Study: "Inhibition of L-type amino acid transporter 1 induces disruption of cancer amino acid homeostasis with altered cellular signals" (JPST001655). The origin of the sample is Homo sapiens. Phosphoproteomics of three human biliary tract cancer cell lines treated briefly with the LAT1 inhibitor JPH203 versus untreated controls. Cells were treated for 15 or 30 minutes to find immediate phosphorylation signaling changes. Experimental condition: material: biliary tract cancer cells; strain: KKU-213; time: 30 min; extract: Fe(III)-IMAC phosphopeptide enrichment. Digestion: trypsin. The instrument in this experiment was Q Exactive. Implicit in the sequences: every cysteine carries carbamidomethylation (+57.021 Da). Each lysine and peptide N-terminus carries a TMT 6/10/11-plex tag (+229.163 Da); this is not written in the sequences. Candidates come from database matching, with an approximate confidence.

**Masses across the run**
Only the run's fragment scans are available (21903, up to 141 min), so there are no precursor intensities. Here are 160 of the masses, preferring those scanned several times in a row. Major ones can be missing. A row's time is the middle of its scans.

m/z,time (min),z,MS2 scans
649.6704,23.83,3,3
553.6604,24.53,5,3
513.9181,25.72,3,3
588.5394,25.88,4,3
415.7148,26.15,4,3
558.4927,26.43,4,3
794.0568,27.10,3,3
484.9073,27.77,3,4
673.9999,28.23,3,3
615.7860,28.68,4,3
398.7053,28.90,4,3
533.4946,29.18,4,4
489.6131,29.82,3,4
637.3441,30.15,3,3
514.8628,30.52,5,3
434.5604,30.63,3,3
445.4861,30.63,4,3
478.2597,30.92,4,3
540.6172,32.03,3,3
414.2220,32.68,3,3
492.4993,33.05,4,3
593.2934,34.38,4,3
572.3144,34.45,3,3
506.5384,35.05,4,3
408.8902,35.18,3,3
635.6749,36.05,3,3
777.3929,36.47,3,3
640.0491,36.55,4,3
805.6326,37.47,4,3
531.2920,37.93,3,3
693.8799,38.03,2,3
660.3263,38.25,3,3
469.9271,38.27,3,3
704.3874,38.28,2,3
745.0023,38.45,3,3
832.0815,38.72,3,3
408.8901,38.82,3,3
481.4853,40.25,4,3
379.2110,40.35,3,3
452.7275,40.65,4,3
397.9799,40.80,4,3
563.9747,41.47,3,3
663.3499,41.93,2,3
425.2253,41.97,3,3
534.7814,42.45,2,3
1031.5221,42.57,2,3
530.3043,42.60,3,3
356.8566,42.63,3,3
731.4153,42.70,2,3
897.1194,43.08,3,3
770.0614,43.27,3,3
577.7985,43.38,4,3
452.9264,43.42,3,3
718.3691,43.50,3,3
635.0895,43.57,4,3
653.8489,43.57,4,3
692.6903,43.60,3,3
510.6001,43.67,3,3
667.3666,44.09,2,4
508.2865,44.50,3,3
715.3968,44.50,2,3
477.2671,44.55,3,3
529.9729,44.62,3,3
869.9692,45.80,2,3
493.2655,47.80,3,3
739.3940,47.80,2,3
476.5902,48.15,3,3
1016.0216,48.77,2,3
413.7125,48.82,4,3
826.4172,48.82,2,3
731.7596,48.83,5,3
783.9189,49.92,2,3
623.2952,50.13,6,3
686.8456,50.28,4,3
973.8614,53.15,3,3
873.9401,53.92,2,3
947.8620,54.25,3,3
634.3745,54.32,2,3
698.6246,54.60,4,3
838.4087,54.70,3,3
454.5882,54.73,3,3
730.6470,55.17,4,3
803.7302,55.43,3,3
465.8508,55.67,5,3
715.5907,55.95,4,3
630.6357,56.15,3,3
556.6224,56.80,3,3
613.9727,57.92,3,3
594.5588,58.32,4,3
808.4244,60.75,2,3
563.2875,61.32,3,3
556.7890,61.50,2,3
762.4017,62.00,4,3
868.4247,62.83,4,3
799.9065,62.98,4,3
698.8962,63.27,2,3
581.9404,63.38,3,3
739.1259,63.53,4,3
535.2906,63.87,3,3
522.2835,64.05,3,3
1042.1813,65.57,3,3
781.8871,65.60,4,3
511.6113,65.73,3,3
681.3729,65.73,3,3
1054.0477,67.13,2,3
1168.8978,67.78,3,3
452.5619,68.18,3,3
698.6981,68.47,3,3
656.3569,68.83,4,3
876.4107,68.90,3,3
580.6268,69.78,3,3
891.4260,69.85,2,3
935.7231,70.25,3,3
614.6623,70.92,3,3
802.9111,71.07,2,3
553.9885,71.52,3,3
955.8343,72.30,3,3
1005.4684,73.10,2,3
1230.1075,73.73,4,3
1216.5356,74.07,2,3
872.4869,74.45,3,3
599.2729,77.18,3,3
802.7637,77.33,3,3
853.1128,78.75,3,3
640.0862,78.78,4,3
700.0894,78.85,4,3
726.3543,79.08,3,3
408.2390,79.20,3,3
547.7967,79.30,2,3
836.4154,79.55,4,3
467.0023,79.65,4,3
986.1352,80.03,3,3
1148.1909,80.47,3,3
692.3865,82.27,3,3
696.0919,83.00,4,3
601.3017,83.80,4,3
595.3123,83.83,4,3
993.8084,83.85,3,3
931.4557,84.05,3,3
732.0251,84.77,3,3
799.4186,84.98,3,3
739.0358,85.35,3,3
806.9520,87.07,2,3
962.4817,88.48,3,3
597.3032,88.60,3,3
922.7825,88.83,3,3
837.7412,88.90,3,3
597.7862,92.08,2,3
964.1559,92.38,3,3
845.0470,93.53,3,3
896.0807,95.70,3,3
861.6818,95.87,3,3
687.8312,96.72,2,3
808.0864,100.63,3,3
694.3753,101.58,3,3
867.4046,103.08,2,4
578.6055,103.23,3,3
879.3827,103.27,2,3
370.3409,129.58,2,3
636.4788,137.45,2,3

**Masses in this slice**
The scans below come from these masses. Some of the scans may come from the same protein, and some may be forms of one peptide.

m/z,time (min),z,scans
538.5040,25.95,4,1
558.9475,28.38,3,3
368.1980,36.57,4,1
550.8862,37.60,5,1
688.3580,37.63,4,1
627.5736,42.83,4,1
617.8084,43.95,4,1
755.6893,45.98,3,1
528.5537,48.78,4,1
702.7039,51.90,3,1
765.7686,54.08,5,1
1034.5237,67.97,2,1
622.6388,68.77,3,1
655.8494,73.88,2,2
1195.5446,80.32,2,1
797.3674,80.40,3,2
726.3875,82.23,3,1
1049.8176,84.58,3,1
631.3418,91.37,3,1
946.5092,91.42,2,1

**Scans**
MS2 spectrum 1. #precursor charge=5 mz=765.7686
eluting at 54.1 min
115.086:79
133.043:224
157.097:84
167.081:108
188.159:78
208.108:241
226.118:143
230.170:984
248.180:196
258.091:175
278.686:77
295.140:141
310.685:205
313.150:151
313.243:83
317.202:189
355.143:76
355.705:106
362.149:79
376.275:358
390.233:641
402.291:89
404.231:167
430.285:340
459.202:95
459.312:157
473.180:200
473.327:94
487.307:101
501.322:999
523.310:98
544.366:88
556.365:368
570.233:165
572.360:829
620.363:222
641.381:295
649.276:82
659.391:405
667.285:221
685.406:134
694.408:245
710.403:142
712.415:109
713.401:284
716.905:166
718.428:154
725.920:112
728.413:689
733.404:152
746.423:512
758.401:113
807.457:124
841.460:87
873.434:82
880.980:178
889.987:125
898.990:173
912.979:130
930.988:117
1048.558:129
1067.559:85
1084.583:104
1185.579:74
Match: SLAASSPPPCS[Phospho]QPSQCPEEKPQESSPM[Oxidation]K (prob. 30%) or SLAASSPPPCSQPS[Phospho]QCPEEKPQESSPM[Oxidation]K (prob. 30%) or SLAASSPPPCSQPSQCPEEKPQESS[Phospho]PM[Oxidation]K (prob. 20%) or SLAASSPPPCSQPSQCPEEKPQES[Phospho]SPM[Oxidation]K (prob. 5%)
These differ only in where the modification sits.
From: tRNA-splicing endonuclease subunit Sen54 (TSEN54, Q7Z6J9)
Assignments (top candidate): 133.043 imm. C(cam), 230.170 whole tag, 278.686 y3-CH4SO++, 295.140 int(QPS-H2O), 310.685 y3++, 313.150 int(QPS), 317.202 b1+, 355.143 int(PPC), 376.275 y1+, 402.291 a2+, 430.285 b2+, 459.312 y2-CH4SO+, 473.180 int(PSQC), 473.327 a3+, 501.322 b3+, 523.310 y2+, 544.366 a4+, 556.365 y3-CH4SO+, 570.233 int(PSQCP), 572.360 b4+, 620.363 y3+, 641.381 b5-H2O+, 659.391 b5+, 712.415 int(EKPQ), 713.401 int(PEEK), 718.428 a6+, 728.413 b6-H2O+, 746.423 b6+, 898.990 y12-CH4SO++, 930.988 y12++, 1084.583 y8-CH4SO+

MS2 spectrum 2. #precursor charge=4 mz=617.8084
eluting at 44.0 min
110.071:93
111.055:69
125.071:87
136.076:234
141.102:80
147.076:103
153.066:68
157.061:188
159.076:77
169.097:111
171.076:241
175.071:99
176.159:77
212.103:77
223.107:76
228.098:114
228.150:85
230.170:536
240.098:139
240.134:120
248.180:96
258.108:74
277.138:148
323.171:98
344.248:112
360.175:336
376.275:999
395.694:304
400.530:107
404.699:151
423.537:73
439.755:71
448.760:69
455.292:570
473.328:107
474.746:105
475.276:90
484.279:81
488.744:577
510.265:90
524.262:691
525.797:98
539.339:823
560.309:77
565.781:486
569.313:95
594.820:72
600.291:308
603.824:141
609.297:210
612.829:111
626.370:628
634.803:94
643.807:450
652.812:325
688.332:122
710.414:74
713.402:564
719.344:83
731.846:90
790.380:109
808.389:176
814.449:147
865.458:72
Match: RS[Phospho]PSAPAATSSASSSTSSYK (prob. 99%)
From: Leucine-rich repeat-containing protein 41 (LRRC41, Q15345)
Assignments: 136.076 imm. Y, 141.102 int(AP-CO), 147.076 int(SS-CO), 157.061 int(SS-H2O), 159.076 int(SA), 169.097 int(AP), 175.071 int(SS), 228.150 b2-H3PO4++, 230.170 whole tag, 240.134 int(APA), 277.138 b2++, 360.175 b4-H2O++, 376.275 y1+, 395.694 b5-H2O++, 404.699 b5++, 439.755 b7-H3PO4++, 455.292 b2-H3PO4+, 475.276 b8-H3PO4++, 488.744 b7++, 524.262 b8++, 525.797 b9-H3PO4++, 539.339 y2+, 565.781 b9-H2O++, 569.313 b10-H3PO4++, 609.297 b10-H2O++, 612.829 b11-H3PO4++, 626.370 y3+, 652.812 b11-H2O++, 688.332 b12-H2O++, 710.414 b5-H3PO4+, 713.402 y4+, 719.344 b4-H2O+, 731.846 b13-H2O++, 790.380 b5-H2O+, 808.389 b5+, 814.449 y5+

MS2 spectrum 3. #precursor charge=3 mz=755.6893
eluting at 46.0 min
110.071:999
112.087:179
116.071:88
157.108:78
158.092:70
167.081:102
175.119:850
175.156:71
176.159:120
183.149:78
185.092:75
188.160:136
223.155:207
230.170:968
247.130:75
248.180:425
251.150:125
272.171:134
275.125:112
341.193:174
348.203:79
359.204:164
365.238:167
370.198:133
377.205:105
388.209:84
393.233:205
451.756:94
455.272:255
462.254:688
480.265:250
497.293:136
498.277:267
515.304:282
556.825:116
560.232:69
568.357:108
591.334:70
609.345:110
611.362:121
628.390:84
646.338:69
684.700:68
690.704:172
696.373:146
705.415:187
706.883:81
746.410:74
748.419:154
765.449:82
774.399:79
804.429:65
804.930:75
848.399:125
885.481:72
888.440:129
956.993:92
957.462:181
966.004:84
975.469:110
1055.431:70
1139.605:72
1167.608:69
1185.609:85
Match: YS[Phospho]PSQNS[Phospho]PIHHIPSRR (prob. 95%)
From: Bcl-2-associated transcription factor 1 (BCLAF1, Q9NYF8)
Assignments: 110.071 imm. H, 112.087 imm. R-NH3, 157.108 y1-H2O+, 158.092 y1-NH3+, 167.081 int(PS-H2O), 175.119 y1+, 185.092 int(PS), 223.155 int(IH-CO), 230.170 whole tag, 247.130 int(HH-CO), 251.150 int(IH), 275.125 int(HH), 341.193 int(PSR), 348.203 int(PIH), 365.238 a1+, 388.209 int(IHH), 393.233 b1+, 451.756 y7++, 462.254 b2-H3PO4+, 497.293 y4-H2O+, 498.277 y4-NH3+, 515.304 y4+, 556.825 y9++, 560.232 b2+, 591.334 y10-H3PO4++, 611.362 y5-NH3+, 628.390 y5+, 646.338 b4-H3PO4+, 748.419 y6-NH3+, 765.449 y6+, 774.399 b5-H3PO4+, 804.429 y14-H3PO4++, 804.930 y14-H3PO4++ 13C, 885.481 y7-NH3+, 888.440 b6-H3PO4+, 1055.431 b7-H3PO4+

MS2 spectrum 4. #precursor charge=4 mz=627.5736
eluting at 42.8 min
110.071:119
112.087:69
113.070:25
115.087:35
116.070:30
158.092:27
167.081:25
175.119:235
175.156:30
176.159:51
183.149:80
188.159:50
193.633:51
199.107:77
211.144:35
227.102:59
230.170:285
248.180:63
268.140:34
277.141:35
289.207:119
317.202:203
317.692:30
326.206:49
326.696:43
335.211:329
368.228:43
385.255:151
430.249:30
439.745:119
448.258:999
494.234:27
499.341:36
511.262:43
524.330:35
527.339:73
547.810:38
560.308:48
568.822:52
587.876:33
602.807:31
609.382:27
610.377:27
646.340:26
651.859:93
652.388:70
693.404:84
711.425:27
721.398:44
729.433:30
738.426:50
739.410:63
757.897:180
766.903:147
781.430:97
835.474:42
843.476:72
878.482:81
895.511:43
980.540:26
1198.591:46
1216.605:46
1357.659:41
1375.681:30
Match: SPITTNHRPS[Phospho]PDPEQRPLR (prob. 98%)
From: Transcription factor ETV6 (ETV6, P41212)
Assignments: 110.071 imm. H, 112.087 imm. R-NH3, 158.092 y1-NH3+, 175.119 y1+, 183.149 int(PI-CO), 199.107 int(PE-CO), 211.144 int(PI), 227.102 int(PE), 230.170 whole tag, 289.207 a1+, 317.202 b1+, 326.696 y5-NH3++, 335.211 y5++, 368.228 y3-NH3+, 385.255 y3+, 439.745 y7-NH3++, 448.258 y7++, 499.341 a3+, 511.262 int(PEQR), 524.330 y4-NH3+, 527.339 b3+, 560.308 b8-NH3++, 568.822 b8++, 610.377 b4-H2O+, 651.859 b10-H3PO4++, 652.388 y5-NH3+, 711.425 b5-H2O+, 721.398 int(PEQRPL), 729.433 b5+, 757.897 b12-H3PO4++, 781.430 y6-NH3+, 843.476 b6+, 878.482 y7-NH3+, 895.511 y7+, 980.540 b7+

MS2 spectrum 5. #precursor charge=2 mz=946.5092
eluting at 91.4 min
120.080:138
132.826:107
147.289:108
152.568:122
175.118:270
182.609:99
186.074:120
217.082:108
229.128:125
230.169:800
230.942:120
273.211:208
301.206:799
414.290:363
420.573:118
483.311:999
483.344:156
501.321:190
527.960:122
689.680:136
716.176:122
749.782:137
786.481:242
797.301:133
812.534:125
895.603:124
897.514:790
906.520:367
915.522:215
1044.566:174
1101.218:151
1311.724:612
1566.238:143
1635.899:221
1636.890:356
Match: ALS[Phospho]PGLEESGLGLLAR (prob. 90%)
From: Trinucleotide repeat-containing gene 18 protein (TNRC18, O15417)
Assignments: 175.118 y1+, 217.082 int(ES), 229.128 y2-NH3+, 230.169 whole tag, 273.211 a1+, 301.206 b1+, 414.290 b2+, 483.311 b3-H3PO4+, 786.481 y8+, 897.514 precursor-H3PO4++, 915.522 y9+, 1044.566 y10+, 1311.724 y13+

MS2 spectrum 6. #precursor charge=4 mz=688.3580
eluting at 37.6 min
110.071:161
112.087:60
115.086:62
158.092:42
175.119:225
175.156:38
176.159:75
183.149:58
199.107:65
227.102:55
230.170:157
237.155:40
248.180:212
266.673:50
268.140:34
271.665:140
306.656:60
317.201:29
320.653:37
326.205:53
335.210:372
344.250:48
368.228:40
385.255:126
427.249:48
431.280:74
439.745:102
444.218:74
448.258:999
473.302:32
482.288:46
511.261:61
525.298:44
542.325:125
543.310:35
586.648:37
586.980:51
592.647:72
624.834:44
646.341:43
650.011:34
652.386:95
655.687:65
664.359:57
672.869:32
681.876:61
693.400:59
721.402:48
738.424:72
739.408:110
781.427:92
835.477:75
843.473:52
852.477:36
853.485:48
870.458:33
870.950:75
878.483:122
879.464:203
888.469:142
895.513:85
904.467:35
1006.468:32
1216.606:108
Relative to scan 4, this peptide measures about 243.14 Da heavier. Recurring here: scan 4's b1+, y1+, y3+, y5++, y7+ and y7++.
Match: SRS[Phospho]PITTNHRPSPDPEQRPLR (prob. 90%)
From: Transcription factor ETV6 (ETV6, P41212)
Assignments: 110.071 imm. H, 112.087 imm. R-NH3, 158.092 y1-NH3+, 175.119 y1+, 199.107 int(PE-CO), 227.102 int(PE), 230.170 whole tag, 237.155 b2++, 271.665 b3-H3PO4++, 317.201 b1+, 320.653 b3++, 335.210 y5++, 368.228 y3-NH3+, 385.255 y3+, 439.745 y7-NH3++, 448.258 y7++, 473.302 b2+, 511.261 int(PEQR), 542.325 b3-H3PO4+, 646.341 y11++, 652.386 y5-NH3+, 721.402 int(PEQRPL), 781.427 y6-NH3+, 878.483 y7-NH3+, 879.464 b14-H3PO4++, 895.513 y7+

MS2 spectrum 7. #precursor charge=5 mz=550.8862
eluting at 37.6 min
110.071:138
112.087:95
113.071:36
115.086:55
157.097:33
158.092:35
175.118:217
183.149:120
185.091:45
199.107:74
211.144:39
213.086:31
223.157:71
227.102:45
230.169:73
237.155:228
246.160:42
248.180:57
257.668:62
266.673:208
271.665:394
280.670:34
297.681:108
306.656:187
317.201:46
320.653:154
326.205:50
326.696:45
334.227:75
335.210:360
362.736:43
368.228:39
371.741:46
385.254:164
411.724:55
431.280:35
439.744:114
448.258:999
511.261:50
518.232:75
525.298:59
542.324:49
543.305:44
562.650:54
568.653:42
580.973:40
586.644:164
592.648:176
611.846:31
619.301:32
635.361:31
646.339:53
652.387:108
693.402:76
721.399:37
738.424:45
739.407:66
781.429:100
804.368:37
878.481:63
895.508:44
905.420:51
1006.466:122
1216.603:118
The same neutral mass as scan 6, in a different charge state and at about the same time. Shared peaks include scan 6's b2++, b3++, y1+, y3+, y5++, y7+, y7++ and y11++.
Match: SRS[Phospho]PITTNHRPSPDPEQRPLR (prob. 85%)
From: Transcription factor ETV6 (ETV6, P41212)
Assignments: 110.071 imm. H, 112.087 imm. R-NH3, 157.097 int(PS-CO), 158.092 y1-NH3+, 175.118 y1+, 183.149 int(PI-CO), 185.091 int(PS), 199.107 int(PE-CO), 211.144 int(PI), 213.086 int(PD), 227.102 int(PE), 230.169 whole tag, 237.155 b2++, 271.665 b3-H3PO4++, 317.201 b1+, 320.653 b3++, 326.696 y5-NH3++, 335.210 y5++, 368.228 y3-NH3+, 385.254 y3+, 439.744 y7-NH3++, 448.258 y7++, 511.261 int(PEQR), 542.324 b3-H3PO4+, 619.301 b14+++, 646.339 y11++, 652.387 y5-NH3+, 721.399 int(PEQRPL), 781.429 y6-NH3+, 878.481 y7-NH3+, 895.508 y7+

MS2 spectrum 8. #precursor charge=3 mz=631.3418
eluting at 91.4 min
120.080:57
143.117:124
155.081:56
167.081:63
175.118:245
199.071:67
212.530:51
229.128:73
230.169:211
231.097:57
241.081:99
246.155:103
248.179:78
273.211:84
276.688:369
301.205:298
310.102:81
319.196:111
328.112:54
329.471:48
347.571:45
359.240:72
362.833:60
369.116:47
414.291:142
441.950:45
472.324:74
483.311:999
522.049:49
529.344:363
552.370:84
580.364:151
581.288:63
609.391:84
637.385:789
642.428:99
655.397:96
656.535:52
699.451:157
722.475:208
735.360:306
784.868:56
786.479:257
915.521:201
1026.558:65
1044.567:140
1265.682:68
Same neutral mass as scan 5, in a different charge state and at about the same time. The peaks in common include that scan's b1+, b2+, y1+, y8+, y9+ and y10+.
Match: ALS[Phospho]PGLEESGLGLLAR (prob. 99%)
From: Trinucleotide repeat-containing gene 18 protein (TNRC18, O15417)
Assignments: 155.081 int(PG), 175.118 y1+, 229.128 y2-NH3+, 230.169 whole tag, 246.155 y2+, 273.211 a1+, 301.205 b1+, 359.240 y3+, 414.291 b2+, 472.324 y4+, 483.311 b3-H3PO4+, 529.344 y5+, 580.364 b4-H3PO4+, 581.288 b3+, 637.385 b5-H3PO4+, 642.428 y6+, 699.451 y7+, 735.360 b5+, 786.479 y8+, 915.521 y9+, 1026.558 y10-H2O+, 1044.567 y10+, 1265.682 b11-H3PO4+

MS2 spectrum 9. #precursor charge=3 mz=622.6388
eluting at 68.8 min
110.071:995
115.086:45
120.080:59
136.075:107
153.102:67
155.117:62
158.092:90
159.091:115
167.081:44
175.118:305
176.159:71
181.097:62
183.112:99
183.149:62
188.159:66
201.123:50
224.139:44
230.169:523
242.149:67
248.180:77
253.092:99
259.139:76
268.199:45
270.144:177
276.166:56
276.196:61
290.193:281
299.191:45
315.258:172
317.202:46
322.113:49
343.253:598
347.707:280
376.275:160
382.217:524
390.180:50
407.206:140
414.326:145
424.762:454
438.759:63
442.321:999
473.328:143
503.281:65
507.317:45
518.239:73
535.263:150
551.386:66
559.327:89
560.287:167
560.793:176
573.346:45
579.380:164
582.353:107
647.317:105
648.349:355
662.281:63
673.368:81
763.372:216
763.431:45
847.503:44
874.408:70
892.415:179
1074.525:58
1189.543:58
Match: LVHDS[Phospho]LEDLQMTR (prob. 99%)
From: Polyamine-transporting ATPase 13A3 (ATP13A3, Q9H7F0)
Assignments: 110.071 imm. H, 158.092 y1-NH3+, 175.118 y1+, 230.169 whole tag, 242.149 int(LQ), 253.092 int(HD), 259.139 y2-NH3+, 276.166 y2+, 290.193 b3++, 315.258 a1+, 343.253 b1+, 347.707 b4++, 382.217 b5-H3PO4++, 390.180 y3-NH3+, 407.206 y3+, 414.326 a2+, 438.759 b6-H3PO4++, 442.321 b2+, 503.281 b7-H3PO4++, 518.239 y4-NH3+, 535.263 y4+, 551.386 a3+, 560.793 b8-H3PO4++, 579.380 b3+, 648.349 y5+, 763.372 y6+, 763.431 b5-H3PO4+, 874.408 y7-H2O+, 892.415 y7+, 1074.525 y9-H3PO4+, 1189.543 y10-H3PO4+

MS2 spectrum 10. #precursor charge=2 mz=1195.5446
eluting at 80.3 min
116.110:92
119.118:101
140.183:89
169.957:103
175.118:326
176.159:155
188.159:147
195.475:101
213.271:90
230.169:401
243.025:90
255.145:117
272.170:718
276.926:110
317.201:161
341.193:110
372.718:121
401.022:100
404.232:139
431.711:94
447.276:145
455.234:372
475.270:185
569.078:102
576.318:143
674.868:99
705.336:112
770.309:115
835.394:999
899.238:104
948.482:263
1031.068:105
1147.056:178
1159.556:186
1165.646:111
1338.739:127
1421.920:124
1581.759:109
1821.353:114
Match: SSATSGDIWPGLSAYDNS[Phospho]PR (prob. 99%)
From: Bcl-2-associated transcription factor 1 (BCLAF1, Q9NYF8)
Assignments: 175.118 y1+, 230.169 whole tag, 255.145 y2-NH3+, 272.170 y2+, 317.201 b1+, 341.193 y3-H3PO4+, 404.232 b2+, 447.276 a3+, 455.234 y4-H3PO4+, 475.270 b3+, 576.318 b4+, 835.394 b7+, 948.482 b8+

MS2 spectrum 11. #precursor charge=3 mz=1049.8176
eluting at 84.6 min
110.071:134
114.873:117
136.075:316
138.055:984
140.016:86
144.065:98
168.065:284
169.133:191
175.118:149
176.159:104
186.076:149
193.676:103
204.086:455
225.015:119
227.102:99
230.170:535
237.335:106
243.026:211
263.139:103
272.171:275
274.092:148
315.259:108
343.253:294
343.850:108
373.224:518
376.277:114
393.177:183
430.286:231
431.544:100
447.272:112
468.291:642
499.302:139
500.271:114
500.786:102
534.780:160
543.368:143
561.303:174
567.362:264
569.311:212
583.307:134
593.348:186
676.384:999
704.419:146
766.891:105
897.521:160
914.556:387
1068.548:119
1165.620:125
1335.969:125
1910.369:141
Match: ISYT[Phospho]PPES[Phospho]PVPSYASST[Phospho]PLHVPVPR (prob. 30%) or ISYT[Phospho]PPESPVPSYASS[Phospho]T[Phospho]PLHVPVPR (prob. 15%) or ISYT[Phospho]PPESPVPS[Phospho]YASST[Phospho]PLHVPVPR (prob. 10%) or ISYT[Phospho]PPESPVPSY[Phospho]ASST[Phospho]PLHVPVPR (prob. 10%)
These differ only in where the modification sits.
From: Transcription factor ETV6 (ETV6, P41212), if the peptide is right
Assignments (top candidate): 110.071 imm. H, 136.075 imm. Y, 175.118 y1+, 230.170 whole tag, 272.171 y2+, 315.259 a1+, 343.253 b1+, 430.286 b2+, 447.272 int(PLHV), 468.291 y4+, 499.302 y9-H3PO4++, 567.362 y5+, 593.348 b3+, 676.384 b4-H3PO4+, 704.419 y6+, 897.521 y8-NH3+, 914.556 y8+

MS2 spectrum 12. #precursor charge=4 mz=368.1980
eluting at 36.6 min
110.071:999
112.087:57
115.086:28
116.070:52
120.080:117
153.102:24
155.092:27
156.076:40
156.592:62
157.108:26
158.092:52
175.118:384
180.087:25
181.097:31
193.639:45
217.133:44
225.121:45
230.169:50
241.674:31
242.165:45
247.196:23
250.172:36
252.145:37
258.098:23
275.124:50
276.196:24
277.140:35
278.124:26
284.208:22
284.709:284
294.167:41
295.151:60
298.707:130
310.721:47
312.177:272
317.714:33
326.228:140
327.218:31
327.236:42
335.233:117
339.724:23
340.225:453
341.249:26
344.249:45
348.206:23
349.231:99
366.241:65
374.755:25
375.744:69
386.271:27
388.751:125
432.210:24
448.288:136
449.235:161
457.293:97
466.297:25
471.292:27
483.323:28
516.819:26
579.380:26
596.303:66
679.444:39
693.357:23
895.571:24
Match: RPLT[Phospho]PFHHR (prob. 99%)
From: Mediator of RNA polymerase II transcription subunit 13 (MED13, Q9UHV7)
Assignments: 110.071 imm. H, 112.087 imm. R-NH3, 120.080 imm. F, 156.592 y2++, 157.108 y1-H2O+, 158.092 y1-NH3+, 175.118 y1+, 193.639 b1++, 225.121 y3++, 230.169 whole tag, 242.165 b2++, 275.124 int(HH), 294.167 y2-H2O+, 295.151 y2-NH3+, 298.707 b3++, 312.177 y2+, 340.225 b4-H3PO4++, 386.271 b1+, 388.751 b5-H3PO4++, 432.210 y3-NH3+, 449.235 y3+, 466.297 b2-NH3+, 483.323 b2+, 579.380 b3-NH3+, 596.303 y4+, 679.444 b4-H3PO4+, 693.357 y5+

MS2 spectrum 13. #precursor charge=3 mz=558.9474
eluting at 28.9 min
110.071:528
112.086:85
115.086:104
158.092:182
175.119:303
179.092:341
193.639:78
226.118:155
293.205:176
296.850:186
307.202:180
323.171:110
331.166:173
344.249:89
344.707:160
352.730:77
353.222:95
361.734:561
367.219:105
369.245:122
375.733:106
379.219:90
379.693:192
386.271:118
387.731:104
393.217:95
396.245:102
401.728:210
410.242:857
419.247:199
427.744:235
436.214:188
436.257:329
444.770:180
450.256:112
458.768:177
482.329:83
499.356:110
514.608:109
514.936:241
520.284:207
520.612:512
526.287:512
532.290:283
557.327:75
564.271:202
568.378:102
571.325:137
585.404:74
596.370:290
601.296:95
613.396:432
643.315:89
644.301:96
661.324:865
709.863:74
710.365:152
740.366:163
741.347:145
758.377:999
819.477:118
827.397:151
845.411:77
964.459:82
Match: RLNHS[Phospho]PPQSSSR (prob. 99%)
From: RNA-binding protein 26 (RBM26, Q5T8P6)
Assignments: 110.071 imm. H, 112.086 imm. R-NH3, 158.092 y1-NH3+, 175.119 y1+, 193.639 b1++, 226.118 int(PQ), 307.202 b3++, 323.171 int(PPQ), 331.166 y6++, 367.219 b4-NH3++, 375.733 b4++, 379.693 y7++, 386.271 b1+, 410.242 b5-H3PO4++, 436.214 y4+, 458.768 b6-H3PO4++, 482.329 b2-NH3+, 499.356 b2+, 526.287 precursor-H3PO4+++, 564.271 y5+, 571.325 b8-H3PO4++, 585.404 a3+, 596.370 b3-NH3+, 613.396 b3+, 643.315 y6-H2O+, 644.301 y6-NH3+, 661.324 y6+, 740.366 y7-H2O+, 741.347 y7-NH3+, 758.377 y7+, 819.477 b5-H3PO4+, 827.397 y8-H3PO4+, 964.459 y9-H3PO4+

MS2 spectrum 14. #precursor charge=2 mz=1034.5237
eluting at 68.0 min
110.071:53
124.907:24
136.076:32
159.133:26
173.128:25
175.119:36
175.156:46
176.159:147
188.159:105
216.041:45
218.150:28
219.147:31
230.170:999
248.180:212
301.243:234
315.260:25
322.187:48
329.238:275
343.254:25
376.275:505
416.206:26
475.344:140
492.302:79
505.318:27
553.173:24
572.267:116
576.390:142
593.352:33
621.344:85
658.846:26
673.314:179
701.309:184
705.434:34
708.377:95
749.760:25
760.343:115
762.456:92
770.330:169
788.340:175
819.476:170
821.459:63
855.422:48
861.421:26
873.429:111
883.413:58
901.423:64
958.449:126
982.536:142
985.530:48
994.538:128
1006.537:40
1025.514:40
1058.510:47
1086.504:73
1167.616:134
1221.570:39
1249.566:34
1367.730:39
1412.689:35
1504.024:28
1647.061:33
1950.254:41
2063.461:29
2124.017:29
Match: VY[Phospho]ESIGQYGGETVK (prob. 99%)
From: Protein PALS1 (PALS1, Q8N3R9)
Assignments: 136.076 imm. Y, 216.041 imm. Y(ph), 230.170 whole tag, 301.243 a1+, 329.238 b1+, 376.275 y1+, 475.344 y2+, 572.267 b2+, 576.390 y3+, 673.314 a3+, 701.309 b3+, 705.434 y4+, 760.343 a4+, 762.456 y5+, 770.330 b4-H2O+, 788.340 b4+, 819.476 y6+, 873.429 a5+, 883.413 b5-H2O+, 901.423 b5+, 958.449 b6+, 982.536 y7+, 985.530 precursor-H3PO4++, 1025.514 precursor-H2O++, 1058.510 a7+, 1086.504 b7+, 1167.616 y9+, 1221.570 a8+, 1249.566 b8+, 1367.730 y11+

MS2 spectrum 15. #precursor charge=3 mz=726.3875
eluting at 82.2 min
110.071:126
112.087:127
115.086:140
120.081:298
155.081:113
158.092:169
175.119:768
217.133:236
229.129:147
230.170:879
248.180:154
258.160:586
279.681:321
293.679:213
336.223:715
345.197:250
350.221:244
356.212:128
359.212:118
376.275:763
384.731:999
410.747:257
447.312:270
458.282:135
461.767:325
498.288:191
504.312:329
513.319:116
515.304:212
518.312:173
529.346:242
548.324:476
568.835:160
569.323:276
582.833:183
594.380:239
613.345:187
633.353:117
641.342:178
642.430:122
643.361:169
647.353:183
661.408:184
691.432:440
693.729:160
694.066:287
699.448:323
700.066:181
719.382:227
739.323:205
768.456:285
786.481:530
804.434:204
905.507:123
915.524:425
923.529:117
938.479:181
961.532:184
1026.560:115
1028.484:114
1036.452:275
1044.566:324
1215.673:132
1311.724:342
Against scan 5, the neutral mass is about 285.14 Da heavier. Recurring here: that scan's y1+, y8+, y9+, y10+ and y13+.
Match: ERALS[Phospho]PGLEESGLGLLAR (prob. 99%)
From: Trinucleotide repeat-containing gene 18 protein (TNRC18, O15417)
Assignments: 112.087 imm. R-NH3, 155.081 int(PG), 158.092 y1-NH3+, 175.119 y1+, 229.129 y2-NH3+, 230.170 whole tag, 258.160 b2++, 293.679 b3++, 350.221 b4++, 359.212 b1+, 384.731 b5-H3PO4++, 461.767 b7-H3PO4++, 498.288 b2-NH3+, 518.312 b8-H3PO4++, 529.346 y5+, 569.323 b3-NH3+, 582.833 b9-H3PO4++, 642.430 y6+, 647.353 b10-H3PO4++, 693.729 precursor-H3PO4+++, 694.066 precursor-H3PO4+++ 13C, 719.382 b12-H3PO4++, 768.456 b5-H3PO4+, 786.481 y8+, 804.434 b14-H3PO4++, 915.524 y9+, 1026.560 y10-H2O+, 1044.566 y10+, 1311.724 y13+

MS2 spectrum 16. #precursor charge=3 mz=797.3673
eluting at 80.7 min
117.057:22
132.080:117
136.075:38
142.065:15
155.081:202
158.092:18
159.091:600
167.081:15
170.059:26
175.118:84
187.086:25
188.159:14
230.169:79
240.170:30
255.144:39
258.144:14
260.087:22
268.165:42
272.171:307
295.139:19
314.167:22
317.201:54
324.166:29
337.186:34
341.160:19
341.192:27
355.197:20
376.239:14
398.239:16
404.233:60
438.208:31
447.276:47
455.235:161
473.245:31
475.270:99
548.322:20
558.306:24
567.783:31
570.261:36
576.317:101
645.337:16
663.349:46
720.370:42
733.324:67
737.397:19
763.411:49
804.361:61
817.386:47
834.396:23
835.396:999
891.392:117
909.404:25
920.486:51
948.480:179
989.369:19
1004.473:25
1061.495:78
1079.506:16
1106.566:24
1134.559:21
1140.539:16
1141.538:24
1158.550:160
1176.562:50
Same neutral mass as scan 10, in a different charge state and at about the same time. Recurring here: scan 10's b1+, b2+, b3+, b4+, b7+, b8+, y1+ and y2+.
Match: SSATSGDIWPGLSAYDNS[Phospho]PR (prob. 99%)
From: Bcl-2-associated transcription factor 1 (BCLAF1, Q9NYF8)
Assignments: 136.075 imm. Y, 155.081 int(PG), 158.092 y1-NH3+, 159.091 imm. W, 175.118 y1+, 230.169 whole tag, 255.144 y2-NH3+, 258.144 int(GLS), 260.087 int(SGD), 268.165 int(PGL), 272.171 y2+, 317.201 b1+, 341.160 int(WPG), 341.192 y3-H3PO4+, 355.197 int(PGLS), 376.239 a2+, 404.233 b2+, 447.276 a3+, 455.235 y4-H3PO4+, 475.270 b3+, 548.322 a4+, 558.306 b4-H2O+, 570.261 y5-H3PO4+, 576.317 b4+, 645.337 b5-H2O+, 663.349 b5+, 720.370 b6+, 733.324 y6-H3PO4+, 804.361 y7-H3PO4+, 817.386 b7-H2O+, 835.396 b7+, 891.392 y8-H3PO4+, 920.486 a8+, 948.480 b8+, 989.369 y8+, 1004.473 y9-H3PO4+, 1061.495 y10-H3PO4+, 1106.566 a9+, 1134.559 b9+, 1158.550 y11-H3PO4+

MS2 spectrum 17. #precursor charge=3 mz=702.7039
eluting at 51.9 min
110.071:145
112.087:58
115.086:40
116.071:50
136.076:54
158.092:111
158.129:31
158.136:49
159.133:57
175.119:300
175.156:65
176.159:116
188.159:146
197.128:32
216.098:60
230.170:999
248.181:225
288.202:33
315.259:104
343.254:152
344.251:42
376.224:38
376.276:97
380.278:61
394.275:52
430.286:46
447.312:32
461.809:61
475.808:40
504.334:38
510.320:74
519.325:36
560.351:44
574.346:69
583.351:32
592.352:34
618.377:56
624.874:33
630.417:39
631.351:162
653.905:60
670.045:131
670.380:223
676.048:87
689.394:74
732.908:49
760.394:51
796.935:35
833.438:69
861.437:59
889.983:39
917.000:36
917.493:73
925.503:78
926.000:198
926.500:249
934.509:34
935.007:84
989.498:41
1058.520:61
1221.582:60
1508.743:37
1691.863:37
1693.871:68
Match: ISKYS[Phospho]QTESQQIR (prob. 99%)
From: Polyamine-transporting ATPase 13A3 (ATP13A3, Q9H7F0)
Assignments: 112.087 imm. R-NH3, 136.076 imm. Y, 158.092 y1-NH3+, 175.119 y1+, 230.170 whole tag, 288.202 y2+, 315.259 a1+, 343.254 b1+, 394.275 b3++, 430.286 b2+, 475.808 b4++, 510.320 b5-H3PO4++, 574.346 b6-H3PO4++, 624.874 b7-H3PO4++, 631.351 y5+, 670.045 precursor-H3PO4+++, 670.380 precursor-H3PO4+++ 13C, 689.394 b8-H3PO4++, 732.908 b9-H3PO4++, 760.394 y6+, 796.935 b10-H3PO4++, 833.438 y12-H3PO4++, 861.437 y7+, 989.498 y8+, 1058.520 y9-H3PO4+, 1221.582 y10-H3PO4+

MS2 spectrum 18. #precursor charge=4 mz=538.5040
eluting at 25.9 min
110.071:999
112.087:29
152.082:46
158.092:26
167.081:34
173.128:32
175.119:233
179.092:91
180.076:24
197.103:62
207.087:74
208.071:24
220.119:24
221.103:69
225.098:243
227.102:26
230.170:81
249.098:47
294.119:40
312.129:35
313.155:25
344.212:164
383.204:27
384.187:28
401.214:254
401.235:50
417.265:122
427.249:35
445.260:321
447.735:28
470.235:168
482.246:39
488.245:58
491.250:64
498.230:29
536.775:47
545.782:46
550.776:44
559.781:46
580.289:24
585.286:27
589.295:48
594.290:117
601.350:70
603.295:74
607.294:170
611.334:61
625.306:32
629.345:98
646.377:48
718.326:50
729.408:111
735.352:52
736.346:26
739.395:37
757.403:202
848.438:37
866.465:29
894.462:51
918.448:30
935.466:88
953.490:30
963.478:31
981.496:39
Match: NTPSQHSHSIQHS[Phospho]PER (prob. 65%) or NTPSQHSHS[Phospho]IQHSPER (prob. 30%)
These differ only in where the modification sits.
From: Bcl-2-associated transcription factor 1 (BCLAF1, Q9NYF8)
Assignments (top candidate): 110.071 imm. H, 112.087 imm. R-NH3, 158.092 y1-NH3+, 175.119 y1+, 197.103 int(HS-CO), 207.087 int(HS-H2O), 225.098 int(HS), 227.102 int(PE), 230.170 whole tag, 294.119 int(SHS-H2O), 312.129 int(SHS), 344.212 b1+, 383.204 y3-H2O+, 384.187 y3-NH3+, 401.214 y3+, 417.265 a2+, 427.249 b2-H2O+, 445.260 b2+, 447.735 b6++, 470.235 y4-H3PO4+, 482.246 b7-H2O++, 491.250 b7++, 550.776 b8-H2O++, 559.781 b8++, 594.290 b9-H2O++, 601.350 a4+, 603.295 b9++, 607.294 y5-H3PO4+, 611.334 b4-H2O+, 629.345 b4+, 729.408 a5+, 735.352 y6-H3PO4+, 739.395 b5-H2O+, 757.403 b5+, 848.438 y7-H3PO4+, 866.465 a6+, 894.462 b6+, 935.466 y8-H3PO4+, 963.478 b7-H2O+, 981.496 b7+

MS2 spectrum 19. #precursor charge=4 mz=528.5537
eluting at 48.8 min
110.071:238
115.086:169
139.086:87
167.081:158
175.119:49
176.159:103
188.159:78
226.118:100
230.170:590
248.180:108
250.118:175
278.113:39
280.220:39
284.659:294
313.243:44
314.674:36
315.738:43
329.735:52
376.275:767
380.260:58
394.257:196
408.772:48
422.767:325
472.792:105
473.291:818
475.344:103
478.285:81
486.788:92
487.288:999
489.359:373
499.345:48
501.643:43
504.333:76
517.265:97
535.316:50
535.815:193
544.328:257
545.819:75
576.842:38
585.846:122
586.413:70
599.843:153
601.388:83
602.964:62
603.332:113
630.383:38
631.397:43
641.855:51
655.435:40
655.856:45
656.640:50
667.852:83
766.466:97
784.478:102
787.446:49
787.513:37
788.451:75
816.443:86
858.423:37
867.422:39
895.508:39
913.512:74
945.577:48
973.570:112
Match: KAEGEPQEES[Dehydrated]PLK (prob. 90%)
From: Bcl-2-associated transcription factor 1 (BCLAF1, Q9NYF8)
Assignments: 139.086 int(S[Dehydrated]P-CO), 167.081 int(S[Dehydrated]P), 226.118 int(PQ), 230.170 whole tag, 329.735 b2++, 376.275 y1+, 394.257 b3++, 422.767 b4++, 478.285 b5-H2O++, 487.288 b5++, 489.359 y2+, 535.815 b6++, 586.413 y3+, 599.843 b7++, 655.435 y4+, 655.856 b8-NH3++, 766.466 y5-H2O+, 784.478 y5+, 787.513 b3+, 895.508 y6-H2O+, 913.512 y6+, 945.577 a5+, 973.570 b5+

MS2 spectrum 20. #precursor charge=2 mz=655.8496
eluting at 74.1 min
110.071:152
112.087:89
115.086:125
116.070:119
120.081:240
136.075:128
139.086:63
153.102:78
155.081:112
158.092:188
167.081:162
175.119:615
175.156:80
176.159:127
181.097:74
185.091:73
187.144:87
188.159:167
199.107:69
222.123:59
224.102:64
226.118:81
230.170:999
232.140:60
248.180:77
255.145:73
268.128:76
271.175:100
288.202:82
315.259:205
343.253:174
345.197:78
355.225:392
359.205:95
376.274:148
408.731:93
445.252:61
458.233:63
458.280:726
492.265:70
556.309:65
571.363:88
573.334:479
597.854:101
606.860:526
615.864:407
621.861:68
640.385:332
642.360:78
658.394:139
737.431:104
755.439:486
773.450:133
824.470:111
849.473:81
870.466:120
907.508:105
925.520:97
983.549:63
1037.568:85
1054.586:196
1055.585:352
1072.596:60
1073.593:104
Match: IDIS[Phospho]PSTLR (prob. 99%)
From: Bcl-2-associated transcription factor 1 (BCLAF1, Q9NYF8)
Assignments: 112.087 imm. R-NH3, 158.092 y1-NH3+, 167.081 int(PS-H2O), 175.119 y1+, 185.091 int(PS), 230.170 whole tag, 271.175 y2-NH3+, 288.202 y2+, 315.259 a1+, 343.253 b1+, 458.280 b2+, 556.309 y5-NH3+, 571.363 b3+, 573.334 y5+, 606.860 precursor-H3PO4++, 640.385 b4-H3PO4+, 642.360 y6-H3PO4+, 737.431 b5-H3PO4+, 755.439 y7-H3PO4+, 824.470 b6-H3PO4+, 870.466 y8-H3PO4+, 925.520 b7-H3PO4+

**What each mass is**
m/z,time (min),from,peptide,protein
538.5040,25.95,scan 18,NTPSQHSHSIQHS[Phospho]PER (site uncertain),BCLAF1
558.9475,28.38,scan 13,RLNHS[Phospho]PPQSSSR,RBM26
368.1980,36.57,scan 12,RPLT[Phospho]PFHHR,MED13
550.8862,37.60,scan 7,SRS[Phospho]PITTNHRPSPDPEQRPLR,ETV6
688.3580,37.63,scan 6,SRS[Phospho]PITTNHRPSPDPEQRPLR,ETV6
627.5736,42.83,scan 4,SPITTNHRPS[Phospho]PDPEQRPLR,ETV6
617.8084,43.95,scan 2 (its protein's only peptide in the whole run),RS[Phospho]PSAPAATSSASSSTSSYK,LRRC41 (rests on one peptide)
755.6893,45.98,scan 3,YS[Phospho]PSQNS[Phospho]PIHHIPSRR,BCLAF1
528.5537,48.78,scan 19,KAEGEPQEES[Dehydrated]PLK,BCLAF1
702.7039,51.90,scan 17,ISKYS[Phospho]QTESQQIR,ATP13A3
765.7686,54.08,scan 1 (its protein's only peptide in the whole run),SLAASSPPPCS[Phospho]QPSQCPEEKPQESSPM[Oxidation]K (site uncertain),TSEN54 (rests on one peptide)
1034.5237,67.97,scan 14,VY[Phospho]ESIGQYGGETVK,PALS1
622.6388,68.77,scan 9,LVHDS[Phospho]LEDLQMTR,ATP13A3
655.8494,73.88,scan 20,IDIS[Phospho]PSTLR,BCLAF1
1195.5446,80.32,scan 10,SSATSGDIWPGLSAYDNS[Phospho]PR,BCLAF1
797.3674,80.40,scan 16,SSATSGDIWPGLSAYDNS[Phospho]PR,BCLAF1
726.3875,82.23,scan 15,ERALS[Phospho]PGLEESGLGLLAR,TNRC18
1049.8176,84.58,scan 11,ISYT[Phospho]PPES[Phospho]PVPSYASST[Phospho]PLHVPVPR (only a guess),"ETV6, if the peptide is right"
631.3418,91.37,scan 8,ALS[Phospho]PGLEESGLGLLAR,TNRC18
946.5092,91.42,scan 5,ALS[Phospho]PGLEESGLGLLAR,TNRC18

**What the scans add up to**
- Scans 3, 10, 16, 18, 19 and 20: 5 peptides of Bcl-2-associated transcription factor 1 (BCLAF1, Q9NYF8). These scans cover residues 168-180, 205-224, 256-271, 284-299 and 655-663 of its 920 residues.
- Scans 4, 6 and 7: 2 peptides of Transcription factor ETV6 (ETV6, P41212). These scans cover residues 182-202 of its 452 residues. Scan 11 may belong here too.
- Scans 5, 8 and 15: 2 peptides of Trinucleotide repeat-containing gene 18 protein (TNRC18, O15417). These scans cover residues 1853-1870 of its 2968 residues.
- Scans 9 and 17: 2 peptides of Polyamine-transporting ATPase 13A3 (ATP13A3, Q9H7F0). These scans cover residues 126-138 and 813-825 of its 1226 residues.